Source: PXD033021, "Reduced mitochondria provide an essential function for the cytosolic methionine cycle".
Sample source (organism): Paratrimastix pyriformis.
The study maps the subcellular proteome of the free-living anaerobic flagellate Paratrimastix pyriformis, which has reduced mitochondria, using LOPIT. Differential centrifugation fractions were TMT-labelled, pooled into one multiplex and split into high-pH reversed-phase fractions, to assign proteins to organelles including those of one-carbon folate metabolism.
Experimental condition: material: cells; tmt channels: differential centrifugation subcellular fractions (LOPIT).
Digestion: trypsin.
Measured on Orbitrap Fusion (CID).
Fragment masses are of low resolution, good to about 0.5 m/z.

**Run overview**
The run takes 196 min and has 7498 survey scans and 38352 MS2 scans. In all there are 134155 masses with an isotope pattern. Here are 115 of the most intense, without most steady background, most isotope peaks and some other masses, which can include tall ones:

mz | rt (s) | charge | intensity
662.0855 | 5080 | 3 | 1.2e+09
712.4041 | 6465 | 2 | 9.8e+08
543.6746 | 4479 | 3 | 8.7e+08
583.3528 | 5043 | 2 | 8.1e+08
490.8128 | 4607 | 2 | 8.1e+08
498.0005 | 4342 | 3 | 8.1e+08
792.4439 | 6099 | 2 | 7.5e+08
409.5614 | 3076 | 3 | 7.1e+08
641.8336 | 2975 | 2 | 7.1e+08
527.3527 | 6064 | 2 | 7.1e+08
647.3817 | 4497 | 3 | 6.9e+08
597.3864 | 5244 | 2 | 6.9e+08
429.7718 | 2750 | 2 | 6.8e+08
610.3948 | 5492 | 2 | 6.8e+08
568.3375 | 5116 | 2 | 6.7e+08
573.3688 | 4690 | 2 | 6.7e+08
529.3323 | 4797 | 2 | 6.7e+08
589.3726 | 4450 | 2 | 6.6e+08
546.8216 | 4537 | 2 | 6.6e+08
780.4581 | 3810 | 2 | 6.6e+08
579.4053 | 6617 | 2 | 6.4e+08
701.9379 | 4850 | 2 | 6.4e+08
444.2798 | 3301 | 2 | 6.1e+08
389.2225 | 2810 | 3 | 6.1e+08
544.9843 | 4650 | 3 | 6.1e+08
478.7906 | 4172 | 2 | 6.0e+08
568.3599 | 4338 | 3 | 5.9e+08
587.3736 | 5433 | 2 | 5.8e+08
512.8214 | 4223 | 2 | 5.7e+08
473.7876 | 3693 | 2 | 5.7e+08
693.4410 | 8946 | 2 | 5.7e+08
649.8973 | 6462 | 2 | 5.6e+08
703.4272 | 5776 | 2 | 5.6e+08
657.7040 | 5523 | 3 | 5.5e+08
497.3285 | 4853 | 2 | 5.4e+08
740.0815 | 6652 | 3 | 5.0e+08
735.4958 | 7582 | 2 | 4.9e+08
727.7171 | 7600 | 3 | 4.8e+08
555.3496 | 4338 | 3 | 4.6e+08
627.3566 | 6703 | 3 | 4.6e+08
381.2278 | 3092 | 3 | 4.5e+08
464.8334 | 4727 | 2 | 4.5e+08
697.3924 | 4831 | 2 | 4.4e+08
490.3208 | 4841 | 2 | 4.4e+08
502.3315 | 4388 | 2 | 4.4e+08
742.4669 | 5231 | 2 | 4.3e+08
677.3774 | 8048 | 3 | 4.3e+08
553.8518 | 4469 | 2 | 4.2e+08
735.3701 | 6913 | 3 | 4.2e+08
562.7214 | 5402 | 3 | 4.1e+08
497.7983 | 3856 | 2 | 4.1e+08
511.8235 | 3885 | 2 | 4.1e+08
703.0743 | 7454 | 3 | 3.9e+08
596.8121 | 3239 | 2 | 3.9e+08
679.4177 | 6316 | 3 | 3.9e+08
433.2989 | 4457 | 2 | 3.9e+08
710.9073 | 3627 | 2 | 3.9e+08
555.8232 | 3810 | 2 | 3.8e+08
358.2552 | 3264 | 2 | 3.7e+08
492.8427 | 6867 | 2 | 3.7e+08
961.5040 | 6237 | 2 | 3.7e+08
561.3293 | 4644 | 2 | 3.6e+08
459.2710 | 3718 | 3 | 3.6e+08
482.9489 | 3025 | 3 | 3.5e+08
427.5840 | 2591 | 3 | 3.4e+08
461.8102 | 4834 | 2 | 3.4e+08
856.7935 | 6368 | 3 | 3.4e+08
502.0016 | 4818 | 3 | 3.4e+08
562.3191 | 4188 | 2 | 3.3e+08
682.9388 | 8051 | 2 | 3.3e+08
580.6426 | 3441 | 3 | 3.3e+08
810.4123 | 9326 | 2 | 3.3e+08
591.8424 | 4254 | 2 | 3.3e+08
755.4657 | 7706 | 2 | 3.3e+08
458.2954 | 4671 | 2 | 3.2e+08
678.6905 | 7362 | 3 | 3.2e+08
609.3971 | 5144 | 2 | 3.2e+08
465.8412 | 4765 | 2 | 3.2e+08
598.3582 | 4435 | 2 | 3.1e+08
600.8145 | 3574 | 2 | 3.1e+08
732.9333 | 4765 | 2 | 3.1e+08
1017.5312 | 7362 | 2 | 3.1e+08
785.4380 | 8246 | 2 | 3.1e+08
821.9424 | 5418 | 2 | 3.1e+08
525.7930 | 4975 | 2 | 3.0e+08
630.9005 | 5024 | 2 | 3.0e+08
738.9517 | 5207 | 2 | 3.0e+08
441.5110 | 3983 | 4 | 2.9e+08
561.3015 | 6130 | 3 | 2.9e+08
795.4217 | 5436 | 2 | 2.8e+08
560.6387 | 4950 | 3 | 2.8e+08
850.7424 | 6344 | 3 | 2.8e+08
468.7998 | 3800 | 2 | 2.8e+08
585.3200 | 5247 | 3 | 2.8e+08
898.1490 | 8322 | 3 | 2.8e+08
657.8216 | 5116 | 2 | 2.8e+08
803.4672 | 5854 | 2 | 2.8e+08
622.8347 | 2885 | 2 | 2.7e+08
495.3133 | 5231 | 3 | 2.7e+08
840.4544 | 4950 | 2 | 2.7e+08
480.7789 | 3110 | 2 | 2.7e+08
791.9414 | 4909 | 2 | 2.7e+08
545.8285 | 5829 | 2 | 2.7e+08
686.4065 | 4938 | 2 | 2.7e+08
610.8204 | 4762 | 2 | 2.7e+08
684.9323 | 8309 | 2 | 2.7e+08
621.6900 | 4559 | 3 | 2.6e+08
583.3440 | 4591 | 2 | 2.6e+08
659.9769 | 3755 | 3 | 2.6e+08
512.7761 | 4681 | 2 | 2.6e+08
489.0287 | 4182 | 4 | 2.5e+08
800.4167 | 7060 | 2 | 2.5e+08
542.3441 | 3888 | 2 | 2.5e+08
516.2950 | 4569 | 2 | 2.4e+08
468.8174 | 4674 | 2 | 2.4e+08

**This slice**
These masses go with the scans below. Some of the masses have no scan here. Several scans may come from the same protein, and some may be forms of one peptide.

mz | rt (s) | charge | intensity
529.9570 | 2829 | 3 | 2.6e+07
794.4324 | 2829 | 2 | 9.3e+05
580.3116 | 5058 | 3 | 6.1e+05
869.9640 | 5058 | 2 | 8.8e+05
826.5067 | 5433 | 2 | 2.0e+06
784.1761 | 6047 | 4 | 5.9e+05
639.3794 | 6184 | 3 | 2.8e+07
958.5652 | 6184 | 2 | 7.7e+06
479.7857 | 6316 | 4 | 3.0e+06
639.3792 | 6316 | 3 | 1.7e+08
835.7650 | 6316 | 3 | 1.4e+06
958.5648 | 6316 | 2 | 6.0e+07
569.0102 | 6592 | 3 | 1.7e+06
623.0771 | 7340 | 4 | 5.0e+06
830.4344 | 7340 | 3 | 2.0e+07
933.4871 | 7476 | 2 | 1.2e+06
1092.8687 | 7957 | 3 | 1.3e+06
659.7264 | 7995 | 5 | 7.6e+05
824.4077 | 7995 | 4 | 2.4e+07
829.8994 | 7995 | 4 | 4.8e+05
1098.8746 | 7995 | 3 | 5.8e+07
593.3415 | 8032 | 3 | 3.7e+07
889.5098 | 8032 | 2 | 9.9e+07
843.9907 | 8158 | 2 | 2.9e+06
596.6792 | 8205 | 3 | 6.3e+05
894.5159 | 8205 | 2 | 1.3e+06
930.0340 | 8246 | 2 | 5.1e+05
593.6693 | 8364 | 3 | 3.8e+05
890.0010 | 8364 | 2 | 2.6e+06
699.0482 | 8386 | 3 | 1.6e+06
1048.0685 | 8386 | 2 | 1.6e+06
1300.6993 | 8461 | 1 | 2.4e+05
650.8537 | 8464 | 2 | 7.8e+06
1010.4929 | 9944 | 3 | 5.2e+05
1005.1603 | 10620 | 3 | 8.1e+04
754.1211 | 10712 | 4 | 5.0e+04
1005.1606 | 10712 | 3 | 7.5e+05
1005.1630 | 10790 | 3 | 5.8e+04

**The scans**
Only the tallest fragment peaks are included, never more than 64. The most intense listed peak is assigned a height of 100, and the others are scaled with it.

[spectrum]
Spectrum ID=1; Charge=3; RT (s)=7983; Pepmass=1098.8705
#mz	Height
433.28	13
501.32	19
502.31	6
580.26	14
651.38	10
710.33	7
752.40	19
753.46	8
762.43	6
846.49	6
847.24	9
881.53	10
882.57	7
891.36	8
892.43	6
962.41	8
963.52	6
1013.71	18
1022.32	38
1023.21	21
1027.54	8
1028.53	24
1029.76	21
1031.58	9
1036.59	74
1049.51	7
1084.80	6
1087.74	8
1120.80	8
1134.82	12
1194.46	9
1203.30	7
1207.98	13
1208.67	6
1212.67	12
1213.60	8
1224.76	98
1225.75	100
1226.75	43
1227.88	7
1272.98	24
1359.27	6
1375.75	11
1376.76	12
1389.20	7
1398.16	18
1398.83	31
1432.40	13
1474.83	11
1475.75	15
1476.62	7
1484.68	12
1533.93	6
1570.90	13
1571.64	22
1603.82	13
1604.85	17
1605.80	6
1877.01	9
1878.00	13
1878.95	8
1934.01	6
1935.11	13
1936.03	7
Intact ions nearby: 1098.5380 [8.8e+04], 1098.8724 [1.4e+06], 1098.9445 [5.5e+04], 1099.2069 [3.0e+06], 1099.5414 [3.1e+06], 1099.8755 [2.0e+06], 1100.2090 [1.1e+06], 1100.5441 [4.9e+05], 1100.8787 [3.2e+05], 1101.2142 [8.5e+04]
Fragment ions: 1224.76 (y9) | 1028.53 (y7) | 501.32 (b3) | 752.40 (y5) | 1398.16 (y23++) | 580.26 (y3) | 1207.98 (b20++) | 1603.82 (b12) | 433.28 (y2) | 1212.67 (b9) | 1376.76 (b10 M+1) | 1474.83 (b11 or y25-H2O++) | 1375.75 (b10) | 881.53 (y6) | 651.38 (y4) | 1194.46 (b9-H2O) | 1031.58 (b8-H2O) | 962.41 (b7) | 753.46 (y5 M+1) | 891.36 (b6) | 1213.60 (b9 M+1) | 882.57 (y6 M+1) | 1049.51 (b8) | 710.33 (y11++) | 846.49 (y14++) | 1934.01 (b16) | 1533.93 (y12) | 502.31 (b3 M+1) | 963.52 (b7 M+1) | 762.43 (b5) | 1084.80 (b18++)
Match: (tmt)-VGDFNEASYYVEGTDGHPVFETAFGK(tmt)
Estimated confidence: 99%
From: Beta-alanine synthase (PAPYR_7641, A0ABQ8UCJ0)

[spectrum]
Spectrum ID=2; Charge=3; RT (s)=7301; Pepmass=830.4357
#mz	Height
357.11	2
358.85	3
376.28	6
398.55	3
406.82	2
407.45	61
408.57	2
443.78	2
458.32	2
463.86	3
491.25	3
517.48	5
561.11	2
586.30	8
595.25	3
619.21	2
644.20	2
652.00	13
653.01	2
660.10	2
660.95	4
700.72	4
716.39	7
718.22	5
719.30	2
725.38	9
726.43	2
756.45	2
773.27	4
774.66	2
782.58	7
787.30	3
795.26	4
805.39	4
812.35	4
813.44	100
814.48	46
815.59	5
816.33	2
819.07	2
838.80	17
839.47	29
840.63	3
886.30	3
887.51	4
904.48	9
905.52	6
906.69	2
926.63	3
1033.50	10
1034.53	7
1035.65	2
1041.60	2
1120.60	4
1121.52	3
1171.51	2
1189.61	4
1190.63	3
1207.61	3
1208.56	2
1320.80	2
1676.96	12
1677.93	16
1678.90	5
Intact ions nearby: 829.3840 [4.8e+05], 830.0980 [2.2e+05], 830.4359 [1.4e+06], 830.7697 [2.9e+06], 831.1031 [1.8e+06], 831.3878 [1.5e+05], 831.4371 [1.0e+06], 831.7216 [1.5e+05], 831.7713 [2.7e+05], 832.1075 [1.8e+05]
Fragment ions: 813.44 (y5) | 407.45 (y5++) | 814.48 (y5 M+1) | 838.80 (b13++) | 652.00 (b10-H2O++) | 1676.96 (b13) | 1033.50 (b7) | 725.38 (b11++) | 904.48 (b6) | 1034.53 (b7 M+1) | 716.39 (y4) | 782.58 (b12++) | 905.52 (b6 M+1) | 376.28 (y1) | 718.22 (b4) | 1189.61 (b9-H2O) | 805.39 (b5) | 660.95 (b10++) | 1120.60 (b8) | 595.25 (b9-H2O++) | 491.25 (y2) | 1121.52 (b8 M+1) | 1190.63 (b9-H2O M+1) | 358.85 (y4++) | 926.63 (y6) | 463.86 (y6++) | 1207.61 (b9) | 787.30 (b5-H2O) | 1208.56 (b9 M+1) | 1320.80 (b10) | 719.30 (b4 M+1) | 458.32 (b2)
Match: (tmt)-VEMESVESSLENLPPQDK(tmt)
Estimated confidence: 99%
From: Beta-alanine synthase (PAPYR_7641, A0ABQ8UCJ0)

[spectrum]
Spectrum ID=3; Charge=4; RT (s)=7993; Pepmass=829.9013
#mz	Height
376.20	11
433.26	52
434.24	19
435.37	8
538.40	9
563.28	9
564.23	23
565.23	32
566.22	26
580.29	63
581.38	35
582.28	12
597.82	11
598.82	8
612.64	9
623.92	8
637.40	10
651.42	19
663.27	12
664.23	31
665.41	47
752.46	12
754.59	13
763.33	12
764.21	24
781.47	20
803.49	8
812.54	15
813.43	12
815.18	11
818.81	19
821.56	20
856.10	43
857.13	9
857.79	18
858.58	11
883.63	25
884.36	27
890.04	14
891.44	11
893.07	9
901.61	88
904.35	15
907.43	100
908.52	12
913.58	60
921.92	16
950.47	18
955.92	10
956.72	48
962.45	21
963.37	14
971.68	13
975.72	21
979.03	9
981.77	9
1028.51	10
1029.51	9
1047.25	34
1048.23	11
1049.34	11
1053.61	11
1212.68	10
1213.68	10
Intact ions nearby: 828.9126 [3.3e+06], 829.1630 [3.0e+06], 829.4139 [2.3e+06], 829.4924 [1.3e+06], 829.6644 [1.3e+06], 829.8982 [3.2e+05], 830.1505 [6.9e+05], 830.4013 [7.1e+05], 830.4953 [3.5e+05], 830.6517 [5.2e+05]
Relative to scan 1, the neutral mass is about 21.99 Da heavier. Shared peaks include scan 1's b6, b7, b9, y2, y3, y4, y5 and y7. Shifted by that mass, divided by the ion's charge: scan 1's y14++ to 857.79.
Fragment ions: 580.29 (y3) | 433.26 (y2) | 1047.25 (b17++) | 962.45 (b7) | 651.42 (y4) | 434.24 (y2 M+1) | 857.79 (y14++) | 921.92 (y15++) | 963.37 (b7 M+1) | 971.68 (y16++) | 752.46 (y5) | 376.20 (y1) | 891.44 (b6) | 1212.68 (b9) | 1028.51 (y7) | 563.28 (y3-NH3)
Match: (tmt)-VGDFNEASYYVEGTDGHPVFETAFGK(tmt), carrying a sodium ion in place of a proton (+21.982 Da) at an undetermined site
Estimated confidence: 90%
From: Beta-alanine synthase (PAPYR_7641, A0ABQ8UCJ0)

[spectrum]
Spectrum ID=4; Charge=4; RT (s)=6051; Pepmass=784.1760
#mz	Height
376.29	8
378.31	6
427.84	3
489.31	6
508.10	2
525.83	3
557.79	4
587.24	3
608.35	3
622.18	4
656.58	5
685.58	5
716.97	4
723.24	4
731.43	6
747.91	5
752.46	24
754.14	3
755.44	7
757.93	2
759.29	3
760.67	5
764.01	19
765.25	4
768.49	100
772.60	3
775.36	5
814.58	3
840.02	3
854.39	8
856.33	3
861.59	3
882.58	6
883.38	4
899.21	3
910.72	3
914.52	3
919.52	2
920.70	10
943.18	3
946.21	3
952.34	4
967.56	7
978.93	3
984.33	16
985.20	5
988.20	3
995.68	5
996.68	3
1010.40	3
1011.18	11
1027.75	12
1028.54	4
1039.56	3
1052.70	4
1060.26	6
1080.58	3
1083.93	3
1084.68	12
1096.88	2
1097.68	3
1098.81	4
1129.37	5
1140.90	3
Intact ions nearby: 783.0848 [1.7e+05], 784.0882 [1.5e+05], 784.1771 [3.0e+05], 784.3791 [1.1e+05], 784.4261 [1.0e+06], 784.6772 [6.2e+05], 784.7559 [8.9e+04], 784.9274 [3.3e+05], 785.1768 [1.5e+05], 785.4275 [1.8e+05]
Fragment ions: 984.33 (y14++) | 1027.75 (y15++) | 854.39 (b5) | 376.29 (y1) | 755.44 (b4) | 967.56 (b6) | 731.43 (y4) | 489.31 (y2) | 608.35 (b3) | 1080.58 (b7)
Match: (tmt)-TYNM(ox)VIISPILERDEVHM(ox)NQIK(tmt)
Estimated confidence: 99%
From: Beta-alanine synthase (PAPYR_7641, A0ABQ8UCJ0)

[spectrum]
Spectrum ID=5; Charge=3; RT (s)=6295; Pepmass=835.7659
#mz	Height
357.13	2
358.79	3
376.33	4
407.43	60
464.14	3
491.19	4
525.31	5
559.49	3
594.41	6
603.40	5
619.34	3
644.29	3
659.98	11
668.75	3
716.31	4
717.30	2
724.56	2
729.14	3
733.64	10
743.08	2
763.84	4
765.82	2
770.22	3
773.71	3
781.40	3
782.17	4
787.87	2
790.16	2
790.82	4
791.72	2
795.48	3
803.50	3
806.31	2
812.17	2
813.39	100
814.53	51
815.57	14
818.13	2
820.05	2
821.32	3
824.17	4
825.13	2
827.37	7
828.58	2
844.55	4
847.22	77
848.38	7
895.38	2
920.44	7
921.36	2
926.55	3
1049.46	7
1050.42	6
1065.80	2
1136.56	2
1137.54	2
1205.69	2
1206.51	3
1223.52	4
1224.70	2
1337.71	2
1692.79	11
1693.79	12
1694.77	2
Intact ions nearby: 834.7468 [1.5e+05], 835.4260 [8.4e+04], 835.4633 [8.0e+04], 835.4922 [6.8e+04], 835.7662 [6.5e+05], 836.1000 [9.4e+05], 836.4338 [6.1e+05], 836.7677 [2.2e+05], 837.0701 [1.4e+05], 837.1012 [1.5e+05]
Compared with scan 2, this peptide measures about 15.99 Da heavier. The peaks in common include that scan's y1, y2, y5, y5++ and y6. Shifted by that mass: that scan's b5 to 821.32, b6 to 920.44, b7 to 1049.46, b8 to 1136.56, b9 to 1223.52.
Fragment ions: 813.39 (y5) | 847.22 (b13++) | 407.43 (y5++) | 814.53 (y5 M+1) | 1693.79 (b13 M+1) | 659.98 (b10-H2O++) | 1692.79 (b13) | 733.64 (b11++) | 1049.46 (b7) | 920.44 (b6) | 376.33 (y1) | 1223.52 (b9) | 491.19 (y2) | 821.32 (b5) | 668.75 (b10++) | 781.40 (b12-H2O++) | 795.48 (y5-H2O) | 619.34 (y3) | 926.55 (y6) | 1136.56 (b8) | 921.36 (b6 M+1) | 1224.70 (b9 M+1) | 1137.54 (b8 M+1) | 895.38 (b14++)
Match: (tmt)-VEM(ox)ESVESSLENLPPQDK(tmt)
Estimated confidence: 99%
From: Beta-alanine synthase (PAPYR_7641, A0ABQ8UCJ0)

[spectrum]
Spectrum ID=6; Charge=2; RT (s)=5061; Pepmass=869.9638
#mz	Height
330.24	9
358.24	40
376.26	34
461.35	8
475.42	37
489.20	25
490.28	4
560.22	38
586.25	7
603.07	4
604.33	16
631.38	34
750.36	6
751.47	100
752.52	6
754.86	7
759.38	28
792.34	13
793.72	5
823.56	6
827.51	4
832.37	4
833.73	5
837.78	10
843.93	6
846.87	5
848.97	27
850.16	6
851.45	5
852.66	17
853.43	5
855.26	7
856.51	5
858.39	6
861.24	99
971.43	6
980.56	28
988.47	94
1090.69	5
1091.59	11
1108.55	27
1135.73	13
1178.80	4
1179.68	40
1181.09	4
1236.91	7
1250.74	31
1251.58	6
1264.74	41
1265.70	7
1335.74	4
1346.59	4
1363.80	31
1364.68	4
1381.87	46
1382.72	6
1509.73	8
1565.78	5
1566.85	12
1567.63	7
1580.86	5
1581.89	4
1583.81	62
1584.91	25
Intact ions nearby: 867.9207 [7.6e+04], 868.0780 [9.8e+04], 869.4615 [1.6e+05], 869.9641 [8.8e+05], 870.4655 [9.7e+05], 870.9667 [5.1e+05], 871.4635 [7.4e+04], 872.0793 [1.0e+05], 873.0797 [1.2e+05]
Fragment ions: 751.47 (y4) | 861.24 (p-H2O++) | 988.47 (b7) | 1381.87 (y10) | 1264.74 (b9) | 1179.68 (y8) | 358.24 (b1) | 560.22 (b3) | 475.42 (y2) | 376.26 (y1) | 631.38 (b4) | 1363.80 (b10) | 1250.74 (y9) | 759.38 (b5) | 980.56 (y6) | 1108.55 (y7) | 489.20 (b2) | 604.33 (y3) | 1135.73 (b8) | 1091.59 (y7-NH3) | 330.24 (a1) | 461.35 (a2) | 586.25 (y3-H2O) | 1265.70 (b9 M+1) | 752.52 (y4 M+1) | 1251.58 (y9 M+1) | 971.43 (b7-NH3) | 1382.72 (y10 M+1) | 856.51 (b6-NH3) | 1090.69 (y7-H2O) | 1335.74 (a10) | 1346.59 (b10-NH3) | 490.28 (b2 M+1)
Match: (tmt)-QMAAQNDFEVK(tmt)
Estimated confidence: 99%
From: Beta-alanine synthase (PAPYR_7641, A0ABQ8UCJ0)

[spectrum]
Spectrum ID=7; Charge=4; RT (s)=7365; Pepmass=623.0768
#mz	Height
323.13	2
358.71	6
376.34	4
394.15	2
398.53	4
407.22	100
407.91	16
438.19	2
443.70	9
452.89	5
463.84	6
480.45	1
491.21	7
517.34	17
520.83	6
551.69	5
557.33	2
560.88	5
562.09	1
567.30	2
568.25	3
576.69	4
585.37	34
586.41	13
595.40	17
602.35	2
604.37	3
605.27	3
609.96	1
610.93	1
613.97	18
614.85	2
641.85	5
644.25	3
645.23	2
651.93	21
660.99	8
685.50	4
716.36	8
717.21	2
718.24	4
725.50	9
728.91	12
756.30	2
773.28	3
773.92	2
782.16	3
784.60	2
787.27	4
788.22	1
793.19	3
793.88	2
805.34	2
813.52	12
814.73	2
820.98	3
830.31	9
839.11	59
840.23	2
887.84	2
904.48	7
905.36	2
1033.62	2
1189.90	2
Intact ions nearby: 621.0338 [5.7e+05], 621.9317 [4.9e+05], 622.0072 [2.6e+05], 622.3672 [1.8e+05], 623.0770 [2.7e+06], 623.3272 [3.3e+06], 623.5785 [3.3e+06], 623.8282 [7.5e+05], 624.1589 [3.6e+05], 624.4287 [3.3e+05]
Same neutral mass as scan 2, in a different charge state. Shared peaks include that scan's b13++, y1, y2, y4, y4++, y5, y5++ and y6++.
Fragment ions: 407.22 (y5++) | 839.11 (b13++) | 585.37 (y8++) | 651.93 (b10-H2O++) | 595.40 (b9-H2O++) | 517.34 (b7++) | 728.91 (y11++) | 813.52 (y5) | 725.50 (b11++) | 830.31 (b13-H2O++ or b13-NH3++) | 716.36 (y4) | 660.99 (b10++) | 491.21 (y2) | 904.48 (b6) | 358.71 (y4++) | 520.83 (y7++) | 463.84 (y6++) | 641.85 (y9++) | 376.34 (y1) | 718.24 (b4) | 685.50 (y10++) | 604.37 (b9++) | 717.21 (y4 M+1) | 805.34 (b5) | 905.36 (b6 M+1)
Match: (tmt)-VEMESVESSLENLPPQDK(tmt)
Estimated confidence: 99%
From: Beta-alanine synthase (PAPYR_7641, A0ABQ8UCJ0)

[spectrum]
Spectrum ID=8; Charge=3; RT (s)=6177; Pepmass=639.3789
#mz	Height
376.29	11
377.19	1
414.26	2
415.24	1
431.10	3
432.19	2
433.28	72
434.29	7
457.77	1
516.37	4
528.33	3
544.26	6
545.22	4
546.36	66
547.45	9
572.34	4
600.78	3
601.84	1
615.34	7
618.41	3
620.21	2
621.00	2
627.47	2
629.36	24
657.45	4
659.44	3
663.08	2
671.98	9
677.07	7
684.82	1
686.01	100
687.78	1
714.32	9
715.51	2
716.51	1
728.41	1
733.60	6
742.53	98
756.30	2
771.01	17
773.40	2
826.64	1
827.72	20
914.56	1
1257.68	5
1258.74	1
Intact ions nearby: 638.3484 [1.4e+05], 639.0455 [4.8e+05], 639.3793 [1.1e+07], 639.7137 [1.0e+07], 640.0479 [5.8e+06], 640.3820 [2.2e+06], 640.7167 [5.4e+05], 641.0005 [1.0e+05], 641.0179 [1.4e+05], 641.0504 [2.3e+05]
Fragment ions: 686.01 (b12++) | 742.53 (b13++) | 433.28 (y2) | 546.36 (y3) | 629.36 (b11++) | 771.01 (b14++) | 376.29 (y1) | 714.32 (b5) | 547.45 (y3 M+1) | 677.07 (b12-H2O++) | 615.34 (b4) | 434.29 (y2 M+1) | 733.60 (b13-H2O++) | 1257.68 (b11) | 516.37 (b3) | 572.34 (b9++) | 600.78 (b10++) | 659.44 (y4) | 528.33 (y3-H2O) | 773.40 (y6) | 414.26 (b6++) | 715.51 (b5 M+1) | 1258.74 (b11 M+1) | 377.19 (y1 M+1) | 914.56 (b7)
Match: (tmt)-NTAVVISNN(deam)GGIIGK(tmt)
Estimated confidence: 85%
Not ruled out: (tmt)-NTAVVISN(deam)NGGIIGK(tmt) [15%]
From: Beta-alanine synthase (PAPYR_7641, A0ABQ8UCJ0)

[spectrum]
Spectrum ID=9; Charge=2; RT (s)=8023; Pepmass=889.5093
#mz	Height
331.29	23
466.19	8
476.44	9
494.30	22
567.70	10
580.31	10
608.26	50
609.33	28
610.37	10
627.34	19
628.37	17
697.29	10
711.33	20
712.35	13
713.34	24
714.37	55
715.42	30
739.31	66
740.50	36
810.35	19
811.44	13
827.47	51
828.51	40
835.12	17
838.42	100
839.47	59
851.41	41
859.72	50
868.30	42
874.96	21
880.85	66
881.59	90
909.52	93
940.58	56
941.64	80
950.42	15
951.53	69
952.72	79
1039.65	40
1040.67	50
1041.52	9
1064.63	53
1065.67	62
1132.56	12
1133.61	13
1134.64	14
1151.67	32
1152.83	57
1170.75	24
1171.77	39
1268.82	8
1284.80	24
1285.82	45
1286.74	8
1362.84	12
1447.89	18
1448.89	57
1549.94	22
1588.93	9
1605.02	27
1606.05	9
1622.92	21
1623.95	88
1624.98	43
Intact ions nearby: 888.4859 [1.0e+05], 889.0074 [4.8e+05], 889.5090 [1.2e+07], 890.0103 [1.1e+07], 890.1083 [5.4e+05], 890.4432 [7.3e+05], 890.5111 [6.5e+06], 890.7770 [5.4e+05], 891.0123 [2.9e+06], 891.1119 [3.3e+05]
Fragment ions: 838.42 (b5) | 951.53 (b6) | 880.85 (p-H2O++) | 739.31 (b4) | 839.47 (b5 M+1) | 940.58 (y8) | 714.37 (y6) | 1064.63 (b7) | 827.47 (y7) | 608.26 (b3) | 1039.65 (y9) | 740.50 (b4 M+1) | 1151.67 (b8) | 715.42 (y6 M+1) | 1170.75 (y10) | 1284.80 (y11) | 331.29 (b1) | 494.30 (b2) | 711.33 (a4) | 627.34 (y5) | 810.35 (a5) | 1447.89 (y12) | 1134.64 (b8-NH3) | 1133.61 (b8-H2O) | 580.31 (a3) | 697.29 (y6-NH3) | 466.19 (a2)
Match: (tmt)-TYNMVIISPILER
Estimated confidence: 99%
From: Beta-alanine synthase (PAPYR_7641, A0ABQ8UCJ0)

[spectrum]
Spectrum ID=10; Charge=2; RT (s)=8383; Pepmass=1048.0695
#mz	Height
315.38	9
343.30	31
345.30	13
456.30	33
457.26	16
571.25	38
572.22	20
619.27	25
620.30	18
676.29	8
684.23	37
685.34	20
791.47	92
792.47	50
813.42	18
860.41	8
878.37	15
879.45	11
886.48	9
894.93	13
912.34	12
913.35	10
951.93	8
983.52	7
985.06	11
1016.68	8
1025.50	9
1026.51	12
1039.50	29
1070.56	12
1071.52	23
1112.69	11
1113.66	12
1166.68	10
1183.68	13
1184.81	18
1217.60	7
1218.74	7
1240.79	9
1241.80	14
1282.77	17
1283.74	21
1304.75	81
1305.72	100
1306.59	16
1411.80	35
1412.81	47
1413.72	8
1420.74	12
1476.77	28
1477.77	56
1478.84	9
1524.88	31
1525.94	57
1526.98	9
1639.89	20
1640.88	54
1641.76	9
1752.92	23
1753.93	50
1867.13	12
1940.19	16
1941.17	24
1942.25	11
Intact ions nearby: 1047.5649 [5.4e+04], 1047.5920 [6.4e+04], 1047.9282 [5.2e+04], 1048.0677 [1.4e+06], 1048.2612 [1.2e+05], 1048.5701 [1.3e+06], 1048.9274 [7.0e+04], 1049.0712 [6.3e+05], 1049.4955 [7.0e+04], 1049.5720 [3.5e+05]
Fragment ions: 791.47 (b5) | 1304.75 (y12) | 792.47 (b5 M+1) | 571.25 (y5) | 1411.80 (b11) | 456.30 (b2) | 343.30 (b1) | 1524.88 (b12) | 1476.77 (y14) | 1752.92 (y16) | 1639.89 (y15) | 813.42 (y7) | 1282.77 (b10) | 1183.68 (b9) | 345.30 (y3) | 1070.56 (y10) | 1112.69 (b8) | 315.38 (a1) | 1025.50 (b7) | 860.41 (b6-H2O) | 676.29 (b4) | 983.52 (y9) | 1217.60 (y11)
Match: (tmt)-ILYGDSFSAVEIPEAVR
Estimated confidence: 99%
From: Beta-alanine synthase (PAPYR_7641, A0ABQ8UCJ0)

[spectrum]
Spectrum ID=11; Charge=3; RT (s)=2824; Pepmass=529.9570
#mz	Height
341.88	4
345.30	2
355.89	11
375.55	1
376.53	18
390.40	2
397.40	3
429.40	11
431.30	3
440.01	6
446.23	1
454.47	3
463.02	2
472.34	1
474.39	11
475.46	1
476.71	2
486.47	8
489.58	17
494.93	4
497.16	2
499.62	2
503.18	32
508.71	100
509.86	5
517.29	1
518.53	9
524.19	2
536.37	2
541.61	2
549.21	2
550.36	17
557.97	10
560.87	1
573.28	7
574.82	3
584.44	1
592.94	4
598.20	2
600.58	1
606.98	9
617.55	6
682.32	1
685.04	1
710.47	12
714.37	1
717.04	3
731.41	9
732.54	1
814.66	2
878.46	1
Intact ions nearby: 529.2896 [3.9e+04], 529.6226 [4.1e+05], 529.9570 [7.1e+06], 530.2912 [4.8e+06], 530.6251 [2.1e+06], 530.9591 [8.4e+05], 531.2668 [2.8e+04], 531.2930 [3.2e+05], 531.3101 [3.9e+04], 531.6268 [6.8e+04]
Compared with scan 4, the neutral mass is about 1545.83 Da lighter. The peaks in common include scan 4's y1, y2 and y4.
Fragment ions: 508.71 (y6++) | 376.53 (y1) | 489.58 (y2) | 550.36 (b7++) | 710.47 (b4) | 429.40 (b5++) | 355.89 (b4++) | 474.39 (b2) | 557.97 (y7++) | 606.98 (b8++) | 731.41 (y4) | 486.47 (b6++) | 573.28 (b3) | 617.55 (y3) | 440.01 (y5++) | 524.19 (p-H2O+++) | 732.54 (y4 M+1) | 475.46 (b2 M+1)
Match: (tmt)-DEVHM(ox)NQIK(tmt)
Estimated confidence: 99%
From: Beta-alanine synthase (PAPYR_7641, A0ABQ8UCJ0)

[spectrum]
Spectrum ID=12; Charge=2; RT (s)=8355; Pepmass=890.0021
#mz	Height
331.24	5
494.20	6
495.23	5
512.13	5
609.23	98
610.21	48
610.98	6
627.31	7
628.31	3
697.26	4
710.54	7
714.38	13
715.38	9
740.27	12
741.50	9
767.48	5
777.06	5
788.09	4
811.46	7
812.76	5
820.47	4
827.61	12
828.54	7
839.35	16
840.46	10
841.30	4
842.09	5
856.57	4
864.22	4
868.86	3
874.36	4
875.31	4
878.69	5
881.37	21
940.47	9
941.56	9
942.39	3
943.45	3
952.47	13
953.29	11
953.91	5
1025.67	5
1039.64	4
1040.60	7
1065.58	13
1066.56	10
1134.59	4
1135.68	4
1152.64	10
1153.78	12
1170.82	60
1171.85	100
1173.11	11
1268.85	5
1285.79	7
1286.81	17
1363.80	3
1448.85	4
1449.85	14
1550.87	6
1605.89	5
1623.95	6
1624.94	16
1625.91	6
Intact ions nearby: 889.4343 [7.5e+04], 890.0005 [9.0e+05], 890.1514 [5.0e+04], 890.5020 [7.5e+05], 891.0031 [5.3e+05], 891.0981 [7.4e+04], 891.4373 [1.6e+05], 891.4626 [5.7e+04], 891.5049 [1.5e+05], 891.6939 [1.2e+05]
Relative to scan 9, the neutral mass is about 0.99 Da heavier. The peaks in common include that scan's b1, b2, y5, y6, y7, y8, y9 and y10.
Fragment ions: 609.23 (b3) | 1170.82 (y10) | 610.21 (b3 M+1) | 839.35 (b5) | 952.47 (b6) | 1065.58 (b7) | 714.38 (y6) | 827.61 (y7) | 740.27 (b4) | 1066.56 (b7 M+1) | 1152.64 (b8 or y10-H2O) | 840.46 (b5 M+1) | 940.47 (y8) | 1285.79 (y11) | 828.54 (y7 M+1) | 627.31 (y5) | 811.46 (a5) | 494.20 (b2) | 331.24 (b1) | 697.26 (y6-NH3) | 1039.64 (y9) | 1134.59 (b8-H2O) | 1448.85 (y12) | 628.31 (y5 M+1)
Match: (tmt)-TYN(deam)MVIISPILER
Estimated confidence: 99%
From: Beta-alanine synthase (PAPYR_7641, A0ABQ8UCJ0)

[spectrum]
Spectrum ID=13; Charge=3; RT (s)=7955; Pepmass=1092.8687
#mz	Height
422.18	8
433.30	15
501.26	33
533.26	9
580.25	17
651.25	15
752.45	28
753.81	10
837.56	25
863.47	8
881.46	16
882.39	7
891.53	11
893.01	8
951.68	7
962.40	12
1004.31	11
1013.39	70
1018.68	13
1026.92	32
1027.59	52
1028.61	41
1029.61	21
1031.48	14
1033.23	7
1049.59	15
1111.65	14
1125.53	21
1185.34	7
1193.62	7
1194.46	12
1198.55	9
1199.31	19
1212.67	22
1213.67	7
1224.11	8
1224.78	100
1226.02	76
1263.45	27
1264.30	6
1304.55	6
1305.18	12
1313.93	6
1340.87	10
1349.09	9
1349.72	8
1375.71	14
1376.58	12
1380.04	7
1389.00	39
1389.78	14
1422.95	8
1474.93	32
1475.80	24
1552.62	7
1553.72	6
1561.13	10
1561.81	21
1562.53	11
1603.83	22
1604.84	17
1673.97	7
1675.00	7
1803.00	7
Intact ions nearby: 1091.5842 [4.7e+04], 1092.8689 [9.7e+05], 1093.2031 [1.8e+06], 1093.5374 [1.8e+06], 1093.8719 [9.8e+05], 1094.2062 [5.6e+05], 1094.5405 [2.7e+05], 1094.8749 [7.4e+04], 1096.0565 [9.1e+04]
Compared with scan 1, the neutral mass is about 18.01 Da lighter. Recurring here: scan 1's b9, b10, b12, y2, y3, y4, y5 and y9. Shifted by that mass, divided by the ion's charge: scan 1's b20++ to 1198.55, y14++ to 837.56, y23++ to 1389.00.
Fragment ions: 1224.78 (y9) | 1389.00 (y23++) | 501.26 (b3) | 1474.93 (y25++) | 1026.92 (b17++) | 752.45 (y5) | 1263.45 (b21++) | 837.56 (y14++) | 1212.67 (b9) | 1603.83 (b12) | 580.25 (y3) | 1604.84 (b12 M+1) | 881.46 (y6 or b14++) | 433.30 (y2) | 651.25 (y4) | 1049.59 (b8) | 1031.48 (b8-H2O) | 1375.71 (b10) | 962.40 (b7) | 1194.46 (b9-H2O) | 1376.58 (b10 M+1) | 891.53 (b6) | 1198.55 (b20++) | 1349.09 (b23++) | 1422.95 (b24++) | 893.01 (y15-H2O++) | 1673.97 (y14) | 951.68 (y16++) | 1803.00 (y15) | 1033.23 (y17++) | 1213.67 (b9 M+1) | 1675.00 (y14 M+1) | 1193.62 (y20++) | 1313.93 (b22++) | 1304.55 (b22-H2O++)
Match: (tmt)-VGDFNEASYYVEGTD(-h2o)GHPVFETAFGK(tmt)
Estimated confidence: 75%
Not ruled out: (tmt)-VGDFNEASYYVEGT(-h2o)DGHPVFETAFGK(tmt) [10%]; another sequence or form [15%]
From: Beta-alanine synthase (PAPYR_7641, A0ABQ8UCJ0)

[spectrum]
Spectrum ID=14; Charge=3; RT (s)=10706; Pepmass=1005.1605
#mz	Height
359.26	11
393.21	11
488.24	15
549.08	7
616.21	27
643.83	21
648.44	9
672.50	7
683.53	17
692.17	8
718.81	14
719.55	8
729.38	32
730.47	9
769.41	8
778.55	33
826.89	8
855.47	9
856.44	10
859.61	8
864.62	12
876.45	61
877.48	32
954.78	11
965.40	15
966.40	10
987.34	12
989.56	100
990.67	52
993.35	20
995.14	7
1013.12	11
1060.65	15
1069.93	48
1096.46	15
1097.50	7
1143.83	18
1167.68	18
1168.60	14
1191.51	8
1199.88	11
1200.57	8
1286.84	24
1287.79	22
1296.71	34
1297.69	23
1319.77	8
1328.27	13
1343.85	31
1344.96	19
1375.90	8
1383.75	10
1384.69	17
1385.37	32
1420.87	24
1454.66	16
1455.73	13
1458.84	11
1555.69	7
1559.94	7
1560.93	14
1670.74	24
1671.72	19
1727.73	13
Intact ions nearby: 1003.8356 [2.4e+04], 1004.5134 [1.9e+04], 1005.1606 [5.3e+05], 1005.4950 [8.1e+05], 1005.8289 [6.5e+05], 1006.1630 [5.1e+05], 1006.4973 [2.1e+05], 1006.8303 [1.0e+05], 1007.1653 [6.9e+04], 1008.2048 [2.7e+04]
Fragment ions: 989.56 (y8) | 876.45 (y7) | 990.67 (y8 M+1) | 1069.93 (b17++) | 1296.71 (b8) | 778.55 (b11++) | 729.38 (y6) | 877.48 (y7 M+1) | 1343.85 (y12) | 616.21 (y5) | 1670.74 (b12) | 1286.84 (y11) | 1297.69 (b8 M+1) | 1287.79 (y11 M+1) | 643.83 (y11++) | 1671.72 (b12 M+1) | 1344.96 (y12 M+1) | 1167.68 (b7) | 1384.69 (b22++) | 1454.66 (b10) | 1096.46 (b6) | 965.40 (b5) | 1060.65 (b17-H2O++) | 488.24 (y4) | 1168.60 (b7 M+1) | 1455.73 (b10 M+1) | 1328.27 (b21++) | 1727.73 (b13) | 864.62 (b13++) | 1458.84 (y13) | 393.21 (b1) | 1199.88 (b19++) | 1013.12 (b16++) | 359.26 (y3) | 966.40 (b5 M+1) | 1383.75 (b9) | 730.47 (y6 M+1) | 648.44 (a3) | 855.47 (b13-H2O++) | 826.89 (b12-H2O++) | 1375.90 (b22-H2O++) | 1555.69 (b11) | 1097.50 (b6 M+1) | 1559.94 (y14) | 549.08 (b6++) | 672.50 (y12++)
Match: (tmt)-YPWC(cam)EMAESATN(deam)GPTVLFLQELAR
Estimated confidence: 98%
From: Beta-alanine synthase (PAPYR_7641, A0ABQ8UCJ0)

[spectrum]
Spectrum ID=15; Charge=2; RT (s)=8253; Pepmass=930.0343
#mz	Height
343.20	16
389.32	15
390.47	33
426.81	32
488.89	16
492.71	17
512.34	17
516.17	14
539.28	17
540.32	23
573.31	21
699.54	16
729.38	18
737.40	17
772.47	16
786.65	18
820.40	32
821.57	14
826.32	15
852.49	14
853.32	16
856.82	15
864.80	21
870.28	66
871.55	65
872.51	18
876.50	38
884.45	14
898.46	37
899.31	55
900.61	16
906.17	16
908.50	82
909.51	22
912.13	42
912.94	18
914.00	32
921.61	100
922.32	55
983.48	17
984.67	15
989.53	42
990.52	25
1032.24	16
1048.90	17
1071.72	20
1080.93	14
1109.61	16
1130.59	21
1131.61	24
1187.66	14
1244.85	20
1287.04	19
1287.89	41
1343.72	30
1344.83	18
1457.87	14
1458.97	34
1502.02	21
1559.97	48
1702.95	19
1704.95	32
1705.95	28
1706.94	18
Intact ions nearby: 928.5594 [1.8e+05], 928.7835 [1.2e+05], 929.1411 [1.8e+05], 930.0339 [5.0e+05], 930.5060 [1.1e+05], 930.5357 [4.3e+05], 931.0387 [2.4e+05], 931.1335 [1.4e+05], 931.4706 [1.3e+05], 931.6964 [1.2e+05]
Compared with scan 14, the neutral mass is about 1154.41 Da lighter. The peaks in common include scan 14's y6, y7, y8 and y12. Shifted by that mass: that scan's b12 to 516.17 (b3 here), b13 to 573.31 (b4 here).
Fragment ions: 989.53 (y8) | 876.50 (y7) | 1343.72 (y12) | 990.52 (y8 M+1) | 1130.59 (b9) | 573.31 (b4) | 1344.83 (y12 M+1) | 729.38 (y6) | 983.48 (b8) | 853.32 (b7-NH3) | 1457.87 (y13) | 516.17 (b3) | 852.49 (b7-H2O)
Match: (tmt)-ATNGPTVLFLQELAR
Estimated confidence: 75%
Not ruled out: another sequence or form [25%]
From: Beta-alanine synthase (PAPYR_7641, A0ABQ8UCJ0), if the peptide is right

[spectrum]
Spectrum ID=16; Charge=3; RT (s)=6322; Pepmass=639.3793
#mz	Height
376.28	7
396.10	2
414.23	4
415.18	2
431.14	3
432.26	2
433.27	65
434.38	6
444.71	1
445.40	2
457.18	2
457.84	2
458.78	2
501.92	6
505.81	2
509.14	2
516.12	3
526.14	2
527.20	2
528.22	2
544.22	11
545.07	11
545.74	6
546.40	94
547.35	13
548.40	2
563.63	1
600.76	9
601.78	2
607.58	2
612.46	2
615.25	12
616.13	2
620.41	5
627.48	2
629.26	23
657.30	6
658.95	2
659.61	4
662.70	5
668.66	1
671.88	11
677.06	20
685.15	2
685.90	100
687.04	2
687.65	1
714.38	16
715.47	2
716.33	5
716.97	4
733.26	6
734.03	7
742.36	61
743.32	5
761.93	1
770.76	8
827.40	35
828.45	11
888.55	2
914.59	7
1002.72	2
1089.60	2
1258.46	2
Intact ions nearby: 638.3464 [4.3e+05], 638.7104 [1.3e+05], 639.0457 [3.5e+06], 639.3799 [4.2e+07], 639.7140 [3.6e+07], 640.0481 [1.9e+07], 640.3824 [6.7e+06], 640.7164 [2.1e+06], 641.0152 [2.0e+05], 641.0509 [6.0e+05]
The same precursor as scan 8, but 2 min later. Shared peaks include scan 8's b10++, b11++, b12++, b13++, b14++, y1, y2 and y3.
Fragment ions: 685.90 (b12++) | 546.40 (y3) | 433.27 (y2) | 742.36 (b13++) | 827.40 (b6) | 629.26 (b11++) | 677.06 (b12-H2O++) | 714.38 (b5) | 547.35 (y3 M+1) | 615.25 (b4) | 828.45 (b6 M+1) | 545.07 (y9++) | 600.76 (b10++) | 770.76 (b14++) | 376.28 (y1) | 914.59 (b7) | 434.38 (y2 M+1) | 501.92 (y8++) | 620.41 (b11-H2O++) | 716.33 (y5) | 888.55 (y7) | 715.47 (b5 M+1) | 616.13 (b4 M+1) | 1089.60 (y9)
Match: (tmt)-NTAVVISNN(deam)GGIIGK(tmt)
Estimated confidence: 95%
From: Beta-alanine synthase (PAPYR_7641, A0ABQ8UCJ0)

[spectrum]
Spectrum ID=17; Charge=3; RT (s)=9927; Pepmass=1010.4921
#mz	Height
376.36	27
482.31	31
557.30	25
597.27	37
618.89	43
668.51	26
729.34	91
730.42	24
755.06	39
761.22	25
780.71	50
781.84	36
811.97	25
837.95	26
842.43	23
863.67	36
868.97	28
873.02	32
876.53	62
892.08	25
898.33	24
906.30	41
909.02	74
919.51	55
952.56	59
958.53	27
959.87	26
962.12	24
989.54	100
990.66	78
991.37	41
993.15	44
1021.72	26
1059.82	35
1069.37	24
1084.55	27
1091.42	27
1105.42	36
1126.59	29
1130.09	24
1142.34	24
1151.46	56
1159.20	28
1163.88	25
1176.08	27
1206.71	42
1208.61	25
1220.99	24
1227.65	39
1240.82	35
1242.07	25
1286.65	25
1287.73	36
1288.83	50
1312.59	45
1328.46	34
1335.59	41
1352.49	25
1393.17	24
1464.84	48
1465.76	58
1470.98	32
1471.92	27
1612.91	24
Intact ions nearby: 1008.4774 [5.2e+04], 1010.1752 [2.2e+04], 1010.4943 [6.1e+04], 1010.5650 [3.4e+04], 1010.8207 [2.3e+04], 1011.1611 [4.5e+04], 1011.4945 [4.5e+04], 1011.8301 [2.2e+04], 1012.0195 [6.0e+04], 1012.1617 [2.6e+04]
Relative to scan 14, this peptide measures about 15.99 Da heavier. Recurring here: scan 14's y6, y7, y8 and y11. Shifted by that mass: scan 14's b8 to 1312.59.
Fragment ions: 989.54 (y8) | 729.34 (y6) | 990.66 (y8 M+1) | 876.53 (y7) | 1151.46 (b18++) | 780.71 (y14++) | 1312.59 (b8) | 1084.55 (a6) | 959.87 (y18++) | 1286.65 (y11) | 1612.91 (y15-H2O) | 730.42 (y6 M+1)
Match: (tmt)-YPWC(cam)EM(ox)AESATN(deam)GPTVLFLQELAR
Estimated confidence: 55%
Not ruled out: another sequence or form [45%]
From: Beta-alanine synthase (PAPYR_7641, A0ABQ8UCJ0), if the peptide is right

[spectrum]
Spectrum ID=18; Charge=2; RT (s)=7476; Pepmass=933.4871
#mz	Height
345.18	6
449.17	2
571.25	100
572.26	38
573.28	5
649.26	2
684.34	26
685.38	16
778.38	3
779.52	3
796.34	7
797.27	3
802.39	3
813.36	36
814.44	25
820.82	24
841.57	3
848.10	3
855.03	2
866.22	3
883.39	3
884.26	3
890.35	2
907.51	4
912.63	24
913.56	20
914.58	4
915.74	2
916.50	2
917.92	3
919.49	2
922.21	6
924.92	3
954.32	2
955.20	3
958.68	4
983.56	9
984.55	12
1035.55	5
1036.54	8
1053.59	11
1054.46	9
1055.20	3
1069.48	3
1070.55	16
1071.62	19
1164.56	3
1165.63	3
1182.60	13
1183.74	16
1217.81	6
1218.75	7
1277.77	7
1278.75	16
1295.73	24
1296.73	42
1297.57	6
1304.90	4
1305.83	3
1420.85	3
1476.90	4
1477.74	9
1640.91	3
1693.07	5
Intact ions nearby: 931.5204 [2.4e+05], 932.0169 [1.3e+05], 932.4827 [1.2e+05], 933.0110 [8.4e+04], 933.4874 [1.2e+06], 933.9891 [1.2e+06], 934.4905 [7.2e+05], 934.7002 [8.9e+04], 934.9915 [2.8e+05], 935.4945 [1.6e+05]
Relative to scan 10, this peptide measures about 229.16 Da lighter. Shared peaks include scan 10's y3, y5, y7, y9, y10, y11 and y14. Moved by the same mass: scan 10's b8 to 883.39, b9 to 954.32, b10 to 1053.59, b11 to 1182.60, b12 to 1295.73.
Fragment ions: 571.25 (y5) | 572.26 (y5 M+1) | 813.36 (y7) | 684.34 (y6) | 1295.73 (b12) | 820.82 (y15++) | 912.63 (y8) | 1070.55 (y10) | 1182.60 (b11) | 1053.59 (b10) | 983.56 (y9) | 1277.77 (b12-H2O) | 345.18 (y3) | 1217.81 (y11) | 1035.55 (b10-H2O) | 1476.90 (y14) | 883.39 (b8) | 1164.56 (b11-H2O) | 778.38 (b7-H2O) | 954.32 (b9) | 649.26 (b6)
Match: ILYGDSFSAVEIPEAVR
Estimated confidence: 99%
From: Beta-alanine synthase (PAPYR_7641, A0ABQ8UCJ0)

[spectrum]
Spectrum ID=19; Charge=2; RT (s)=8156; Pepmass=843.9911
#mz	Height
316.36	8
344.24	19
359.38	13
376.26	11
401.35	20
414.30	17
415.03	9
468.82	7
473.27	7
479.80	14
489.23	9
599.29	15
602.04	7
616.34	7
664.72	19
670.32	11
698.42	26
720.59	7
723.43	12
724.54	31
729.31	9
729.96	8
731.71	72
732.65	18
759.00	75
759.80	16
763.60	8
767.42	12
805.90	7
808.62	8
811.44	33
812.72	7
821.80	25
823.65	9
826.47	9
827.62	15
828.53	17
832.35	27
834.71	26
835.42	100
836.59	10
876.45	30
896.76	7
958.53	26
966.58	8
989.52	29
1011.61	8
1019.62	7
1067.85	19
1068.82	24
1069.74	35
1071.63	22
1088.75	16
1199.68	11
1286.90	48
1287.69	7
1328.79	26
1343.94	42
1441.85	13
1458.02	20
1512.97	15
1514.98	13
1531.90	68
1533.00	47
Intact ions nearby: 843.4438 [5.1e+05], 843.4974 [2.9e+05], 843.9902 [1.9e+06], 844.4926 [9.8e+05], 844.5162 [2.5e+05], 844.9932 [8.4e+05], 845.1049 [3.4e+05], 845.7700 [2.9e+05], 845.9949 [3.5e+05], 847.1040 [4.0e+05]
Compared with scan 14, this peptide measures about 1326.49 Da lighter. Recurring here: scan 14's y3, y5, y6, y7, y8, y11 and y12. Shifted by that mass: that scan's b12 to 344.24 (b1 here), b13 to 401.35 (b2 here).
Fragment ions: 835.42 (p-H2O++) | 1286.90 (y11) | 1343.94 (y12) | 811.44 (b6) | 876.45 (y7) | 989.52 (y8) | 698.42 (b5) | 1328.79 (b10) | 958.53 (b7) | 1071.63 (b8) | 401.35 (b2) | 344.24 (b1) | 1088.75 (y9) | 1512.97 (b12) | 599.29 (b4) | 1441.85 (b11) | 359.38 (y3) | 1199.68 (b9) | 670.32 (a5) | 729.31 (y6) | 316.36 (a1) | 616.34 (y5)
Match: (tmt)-NGPTVLFLQELAR
Estimated confidence: 99%
From: Beta-alanine synthase (PAPYR_7641, A0ABQ8UCJ0)

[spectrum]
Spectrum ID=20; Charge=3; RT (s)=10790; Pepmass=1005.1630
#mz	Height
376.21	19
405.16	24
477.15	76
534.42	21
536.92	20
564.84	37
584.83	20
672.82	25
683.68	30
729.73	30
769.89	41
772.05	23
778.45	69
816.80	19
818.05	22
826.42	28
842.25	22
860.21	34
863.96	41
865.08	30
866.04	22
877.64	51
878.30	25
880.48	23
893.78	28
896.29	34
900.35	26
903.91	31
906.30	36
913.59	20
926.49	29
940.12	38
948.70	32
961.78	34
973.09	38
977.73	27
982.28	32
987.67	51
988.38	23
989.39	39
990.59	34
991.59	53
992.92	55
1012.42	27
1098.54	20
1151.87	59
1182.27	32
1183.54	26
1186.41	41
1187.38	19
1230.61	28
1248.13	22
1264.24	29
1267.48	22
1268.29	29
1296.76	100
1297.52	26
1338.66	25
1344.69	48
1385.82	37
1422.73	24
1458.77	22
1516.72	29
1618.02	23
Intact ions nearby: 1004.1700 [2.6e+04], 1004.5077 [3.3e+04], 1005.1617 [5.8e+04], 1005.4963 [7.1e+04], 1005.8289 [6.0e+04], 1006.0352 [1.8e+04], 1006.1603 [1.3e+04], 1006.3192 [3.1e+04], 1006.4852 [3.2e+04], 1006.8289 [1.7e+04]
Same precursor as scan 14. A modification may sit on another residue here, which would move the fragments between the two sites. Shared peaks include that scan's b8, y12++ and y13.
Fragment ions: 1296.76 (b8) | 877.64 (y7) | 1344.69 (y12) | 863.96 (b13++) | 826.42 (b12-H2O++) | 1012.42 (b16++) | 672.82 (y12++) | 1458.77 (y13)
Match: (tmt)-YPWC(cam)EMAESATNGPTVLFLQ(deam)ELAR
Estimated confidence: 55%
Not ruled out: another sequence or form [45%]
From: Beta-alanine synthase (PAPYR_7641, A0ABQ8UCJ0), if the peptide is right

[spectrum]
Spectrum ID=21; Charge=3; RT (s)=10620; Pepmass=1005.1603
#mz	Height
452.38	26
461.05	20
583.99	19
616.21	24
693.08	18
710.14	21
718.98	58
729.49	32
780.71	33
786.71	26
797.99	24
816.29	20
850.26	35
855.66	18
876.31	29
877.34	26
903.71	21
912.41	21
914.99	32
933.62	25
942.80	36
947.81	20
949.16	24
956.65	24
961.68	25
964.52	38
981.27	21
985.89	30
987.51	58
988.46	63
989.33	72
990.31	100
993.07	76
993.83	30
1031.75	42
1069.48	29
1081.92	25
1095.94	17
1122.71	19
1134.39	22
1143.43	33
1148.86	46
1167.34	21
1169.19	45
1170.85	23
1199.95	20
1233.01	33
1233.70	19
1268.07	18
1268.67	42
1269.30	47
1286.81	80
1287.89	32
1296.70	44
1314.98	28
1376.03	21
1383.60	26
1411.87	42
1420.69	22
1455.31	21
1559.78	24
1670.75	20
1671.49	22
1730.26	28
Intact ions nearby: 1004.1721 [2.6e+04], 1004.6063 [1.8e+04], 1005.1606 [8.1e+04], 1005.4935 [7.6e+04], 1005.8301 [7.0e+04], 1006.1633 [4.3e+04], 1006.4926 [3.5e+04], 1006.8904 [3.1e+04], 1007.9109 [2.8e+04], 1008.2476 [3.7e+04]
Same precursor as scan 14. Recurring here: that scan's b17++, b19++, y5, y6, y7, y8, y11 and y14.
Fragment ions: 1286.81 (y11) | 989.33 (y8) | 1296.70 (b8) | 780.71 (y14++) | 1143.43 (b18++) | 729.49 (y6) | 1287.89 (y11 M+1) | 1069.48 (b17++) | 876.31 (y7) | 1383.60 (b9) | 616.21 (y5) | 1559.78 (y14) | 1670.75 (b12) | 1199.95 (b19++) | 816.29 (y15++) | 855.66 (b13-H2O++)
Match: (tmt)-YPWC(cam)EMAESATN(deam)GPTVLFLQELAR
Estimated confidence: 85%
Not ruled out: another sequence or form [15%]
From: Beta-alanine synthase (PAPYR_7641, A0ABQ8UCJ0)

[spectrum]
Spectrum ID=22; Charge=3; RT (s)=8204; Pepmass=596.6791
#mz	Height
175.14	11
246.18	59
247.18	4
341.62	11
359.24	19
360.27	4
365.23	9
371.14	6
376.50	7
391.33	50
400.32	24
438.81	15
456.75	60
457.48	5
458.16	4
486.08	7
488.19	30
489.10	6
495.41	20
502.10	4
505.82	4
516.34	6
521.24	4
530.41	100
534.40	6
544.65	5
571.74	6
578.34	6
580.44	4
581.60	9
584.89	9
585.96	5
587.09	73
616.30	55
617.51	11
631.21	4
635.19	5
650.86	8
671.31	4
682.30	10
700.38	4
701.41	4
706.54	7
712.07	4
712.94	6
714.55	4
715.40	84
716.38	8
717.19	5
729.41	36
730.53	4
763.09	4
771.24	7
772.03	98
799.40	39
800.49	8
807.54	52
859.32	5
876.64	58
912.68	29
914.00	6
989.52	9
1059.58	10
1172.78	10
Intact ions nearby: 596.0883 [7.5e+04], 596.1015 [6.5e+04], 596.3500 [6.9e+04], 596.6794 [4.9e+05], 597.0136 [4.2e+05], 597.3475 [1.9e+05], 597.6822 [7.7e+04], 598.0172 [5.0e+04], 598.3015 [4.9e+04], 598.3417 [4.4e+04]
Relative to scan 19, this peptide measures about 101.05 Da heavier. Recurring here: that scan's y3, y5, y6, y7 and y8. Moved by the same mass: that scan's b4 to 700.38 (b5 here), b5 to 799.40 (b6 here), b6 to 912.68 (b7 here), b7 to 1059.58 (b8 here), b8 to 1172.78 (b9 here).
Fragment ions: 530.41 (b8++) | 772.03 (b12++) | 715.40 (b11++) | 587.09 (b9++) | 456.75 (b7++) | 246.18 (y2) | 876.64 (y7) | 616.30 (y5) | 807.54 (b13++) | 799.40 (b6) | 729.41 (y6) | 488.19 (y4) | 912.68 (b7) | 400.32 (b6++) | 495.41 (y8++) | 359.24 (y3) | 438.81 (y7++) | 175.14 (y1) | 1172.78 (b9) | 1059.58 (b8) | 682.30 (b5-H2O) | 989.52 (y8) | 365.23 (y6++) | 650.86 (b10++) | 800.49 (b6 M+1) | 706.54 (b11-H2O++) | 489.10 (y4 M+1) | 521.24 (b8-H2O++) | 700.38 (b5) | 360.27 (y3 M+1) | 730.53 (y6 M+1) | 763.09 (b12-H2O++)
Match: (tmt)-TNGPTVLFLQELAR
Estimated confidence: 99%
From: Beta-alanine synthase (PAPYR_7641, A0ABQ8UCJ0)

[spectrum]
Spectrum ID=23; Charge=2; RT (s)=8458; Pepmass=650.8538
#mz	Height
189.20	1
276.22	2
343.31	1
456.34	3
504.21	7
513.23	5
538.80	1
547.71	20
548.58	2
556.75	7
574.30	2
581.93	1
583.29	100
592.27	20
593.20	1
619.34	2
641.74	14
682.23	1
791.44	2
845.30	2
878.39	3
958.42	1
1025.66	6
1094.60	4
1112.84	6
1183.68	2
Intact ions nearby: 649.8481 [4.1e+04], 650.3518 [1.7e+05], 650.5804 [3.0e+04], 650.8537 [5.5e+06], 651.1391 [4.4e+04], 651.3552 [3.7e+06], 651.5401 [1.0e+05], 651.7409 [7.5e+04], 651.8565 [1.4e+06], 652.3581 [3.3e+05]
Against scan 10, this peptide measures about 794.43 Da lighter. Shared peaks include that scan's b1, b2, b5, b7, b8 and b9. Moved by the same mass: that scan's y9 to 189.20 (y2 here), y10 to 276.22 (y3 here).
Fragment ions: 641.74 (p-H2O++) | 1025.66 (b7) | 1112.84 (b8) | 1094.60 (b8-H2O) | 878.39 (b6) | 456.34 (b2) | 619.34 (b3) | 276.22 (y3) | 791.44 (b5) | 1183.68 (b9) | 189.20 (y2) | 343.31 (b1)
Match: (tmt)-ILYGDSFSAV
Estimated confidence: 99%
From: Beta-alanine synthase (PAPYR_7641, A0ABQ8UCJ0)

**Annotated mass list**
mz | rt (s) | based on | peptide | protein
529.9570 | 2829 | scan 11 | (tmt)-DEVHM(ox)NQIK(tmt) | Beta-alanine synthase (A0ABQ8UCJ0)
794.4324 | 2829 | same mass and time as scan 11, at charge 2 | (tmt)-DEVHM(ox)NQIK(tmt) | Beta-alanine synthase (A0ABQ8UCJ0)
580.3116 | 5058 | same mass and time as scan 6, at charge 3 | (tmt)-QMAAQNDFEVK(tmt) | Beta-alanine synthase (A0ABQ8UCJ0)
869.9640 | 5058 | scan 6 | (tmt)-QMAAQNDFEVK(tmt) | Beta-alanine synthase (A0ABQ8UCJ0)
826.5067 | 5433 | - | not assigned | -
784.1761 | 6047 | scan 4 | (tmt)-TYNM(ox)VIISPILERDEVHM(ox)NQIK(tmt) | Beta-alanine synthase (A0ABQ8UCJ0)
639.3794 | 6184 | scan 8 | (tmt)-NTAVVISNN(deam)GGIIGK(tmt) (site uncertain) | Beta-alanine synthase (A0ABQ8UCJ0)
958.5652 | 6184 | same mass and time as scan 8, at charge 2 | (tmt)-NTAVVISNN(deam)GGIIGK(tmt) (site uncertain) | Beta-alanine synthase (A0ABQ8UCJ0)
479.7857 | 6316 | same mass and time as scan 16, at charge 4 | (tmt)-NTAVVISNN(deam)GGIIGK(tmt) | Beta-alanine synthase (A0ABQ8UCJ0)
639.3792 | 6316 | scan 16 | (tmt)-NTAVVISNN(deam)GGIIGK(tmt) | Beta-alanine synthase (A0ABQ8UCJ0)
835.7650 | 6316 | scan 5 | (tmt)-VEM(ox)ESVESSLENLPPQDK(tmt) | Beta-alanine synthase (A0ABQ8UCJ0)
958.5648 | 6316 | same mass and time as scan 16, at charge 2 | (tmt)-NTAVVISNN(deam)GGIIGK(tmt) | Beta-alanine synthase (A0ABQ8UCJ0)
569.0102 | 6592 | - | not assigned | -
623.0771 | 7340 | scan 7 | (tmt)-VEMESVESSLENLPPQDK(tmt) | Beta-alanine synthase (A0ABQ8UCJ0)
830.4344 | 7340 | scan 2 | (tmt)-VEMESVESSLENLPPQDK(tmt) | Beta-alanine synthase (A0ABQ8UCJ0)
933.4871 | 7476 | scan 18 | ILYGDSFSAVEIPEAVR | Beta-alanine synthase (A0ABQ8UCJ0)
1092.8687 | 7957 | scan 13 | (tmt)-VGDFNEASYYVEGTD(-h2o)GHPVFETAFGK(tmt) (site uncertain) | Beta-alanine synthase (A0ABQ8UCJ0)
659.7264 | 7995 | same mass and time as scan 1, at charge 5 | (tmt)-VGDFNEASYYVEGTDGHPVFETAFGK(tmt) | Beta-alanine synthase (A0ABQ8UCJ0)
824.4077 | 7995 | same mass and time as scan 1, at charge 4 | (tmt)-VGDFNEASYYVEGTDGHPVFETAFGK(tmt) | Beta-alanine synthase (A0ABQ8UCJ0)
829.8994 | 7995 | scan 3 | (tmt)-VGDFNEASYYVEGTDGHPVFETAFGK(tmt) + a sodium ion in place of a proton (+21.982 Da) (site open) | Beta-alanine synthase (A0ABQ8UCJ0)
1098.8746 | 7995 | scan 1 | (tmt)-VGDFNEASYYVEGTDGHPVFETAFGK(tmt) | Beta-alanine synthase (A0ABQ8UCJ0)
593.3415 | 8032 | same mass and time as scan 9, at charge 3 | (tmt)-TYNMVIISPILER | Beta-alanine synthase (A0ABQ8UCJ0)
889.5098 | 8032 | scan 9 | (tmt)-TYNMVIISPILER | Beta-alanine synthase (A0ABQ8UCJ0)
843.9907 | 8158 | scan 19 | (tmt)-NGPTVLFLQELAR | Beta-alanine synthase (A0ABQ8UCJ0)
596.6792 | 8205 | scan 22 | (tmt)-TNGPTVLFLQELAR | Beta-alanine synthase (A0ABQ8UCJ0)
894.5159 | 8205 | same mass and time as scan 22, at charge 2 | (tmt)-TNGPTVLFLQELAR | Beta-alanine synthase (A0ABQ8UCJ0)
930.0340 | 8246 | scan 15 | (tmt)-ATNGPTVLFLQELAR (uncertain) | Beta-alanine synthase (A0ABQ8UCJ0), if the peptide is right
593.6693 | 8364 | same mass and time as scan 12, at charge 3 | (tmt)-TYN(deam)MVIISPILER | Beta-alanine synthase (A0ABQ8UCJ0)
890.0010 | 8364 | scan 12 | (tmt)-TYN(deam)MVIISPILER | Beta-alanine synthase (A0ABQ8UCJ0)
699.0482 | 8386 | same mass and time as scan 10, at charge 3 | (tmt)-ILYGDSFSAVEIPEAVR | Beta-alanine synthase (A0ABQ8UCJ0)
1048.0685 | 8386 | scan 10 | (tmt)-ILYGDSFSAVEIPEAVR | Beta-alanine synthase (A0ABQ8UCJ0)
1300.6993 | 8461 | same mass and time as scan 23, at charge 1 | (tmt)-ILYGDSFSAV | Beta-alanine synthase (A0ABQ8UCJ0)
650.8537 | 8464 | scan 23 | (tmt)-ILYGDSFSAV | Beta-alanine synthase (A0ABQ8UCJ0)
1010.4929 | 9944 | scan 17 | (tmt)-YPWC(cam)EM(ox)AESATN(deam)GPTVLFLQELAR (uncertain) | Beta-alanine synthase (A0ABQ8UCJ0), if the peptide is right
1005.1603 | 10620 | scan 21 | (tmt)-YPWC(cam)EMAESATN(deam)GPTVLFLQELAR | Beta-alanine synthase (A0ABQ8UCJ0)
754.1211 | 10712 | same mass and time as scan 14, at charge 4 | (tmt)-YPWC(cam)EMAESATN(deam)GPTVLFLQELAR | Beta-alanine synthase (A0ABQ8UCJ0)
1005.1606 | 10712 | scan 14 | (tmt)-YPWC(cam)EMAESATN(deam)GPTVLFLQELAR | Beta-alanine synthase (A0ABQ8UCJ0)
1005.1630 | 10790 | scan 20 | (tmt)-YPWC(cam)EMAESATNGPTVLFLQ(deam)ELAR (uncertain) | Beta-alanine synthase (A0ABQ8UCJ0), if the peptide is right

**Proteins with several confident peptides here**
- Scans 1, 2, 3, 4, 5, 6, 7, 8, 9, 10, 11, 12, 13, 14, 16, 18, 19, 21, 22 and 23: 12 peptides of Beta-alanine synthase (PAPYR_7641, A0ABQ8UCJ0). These scans cover residues 7-24, 30-57, 136-196 and 205-230 of its 410 residues. Scans 15, 17 and 20 may belong here too.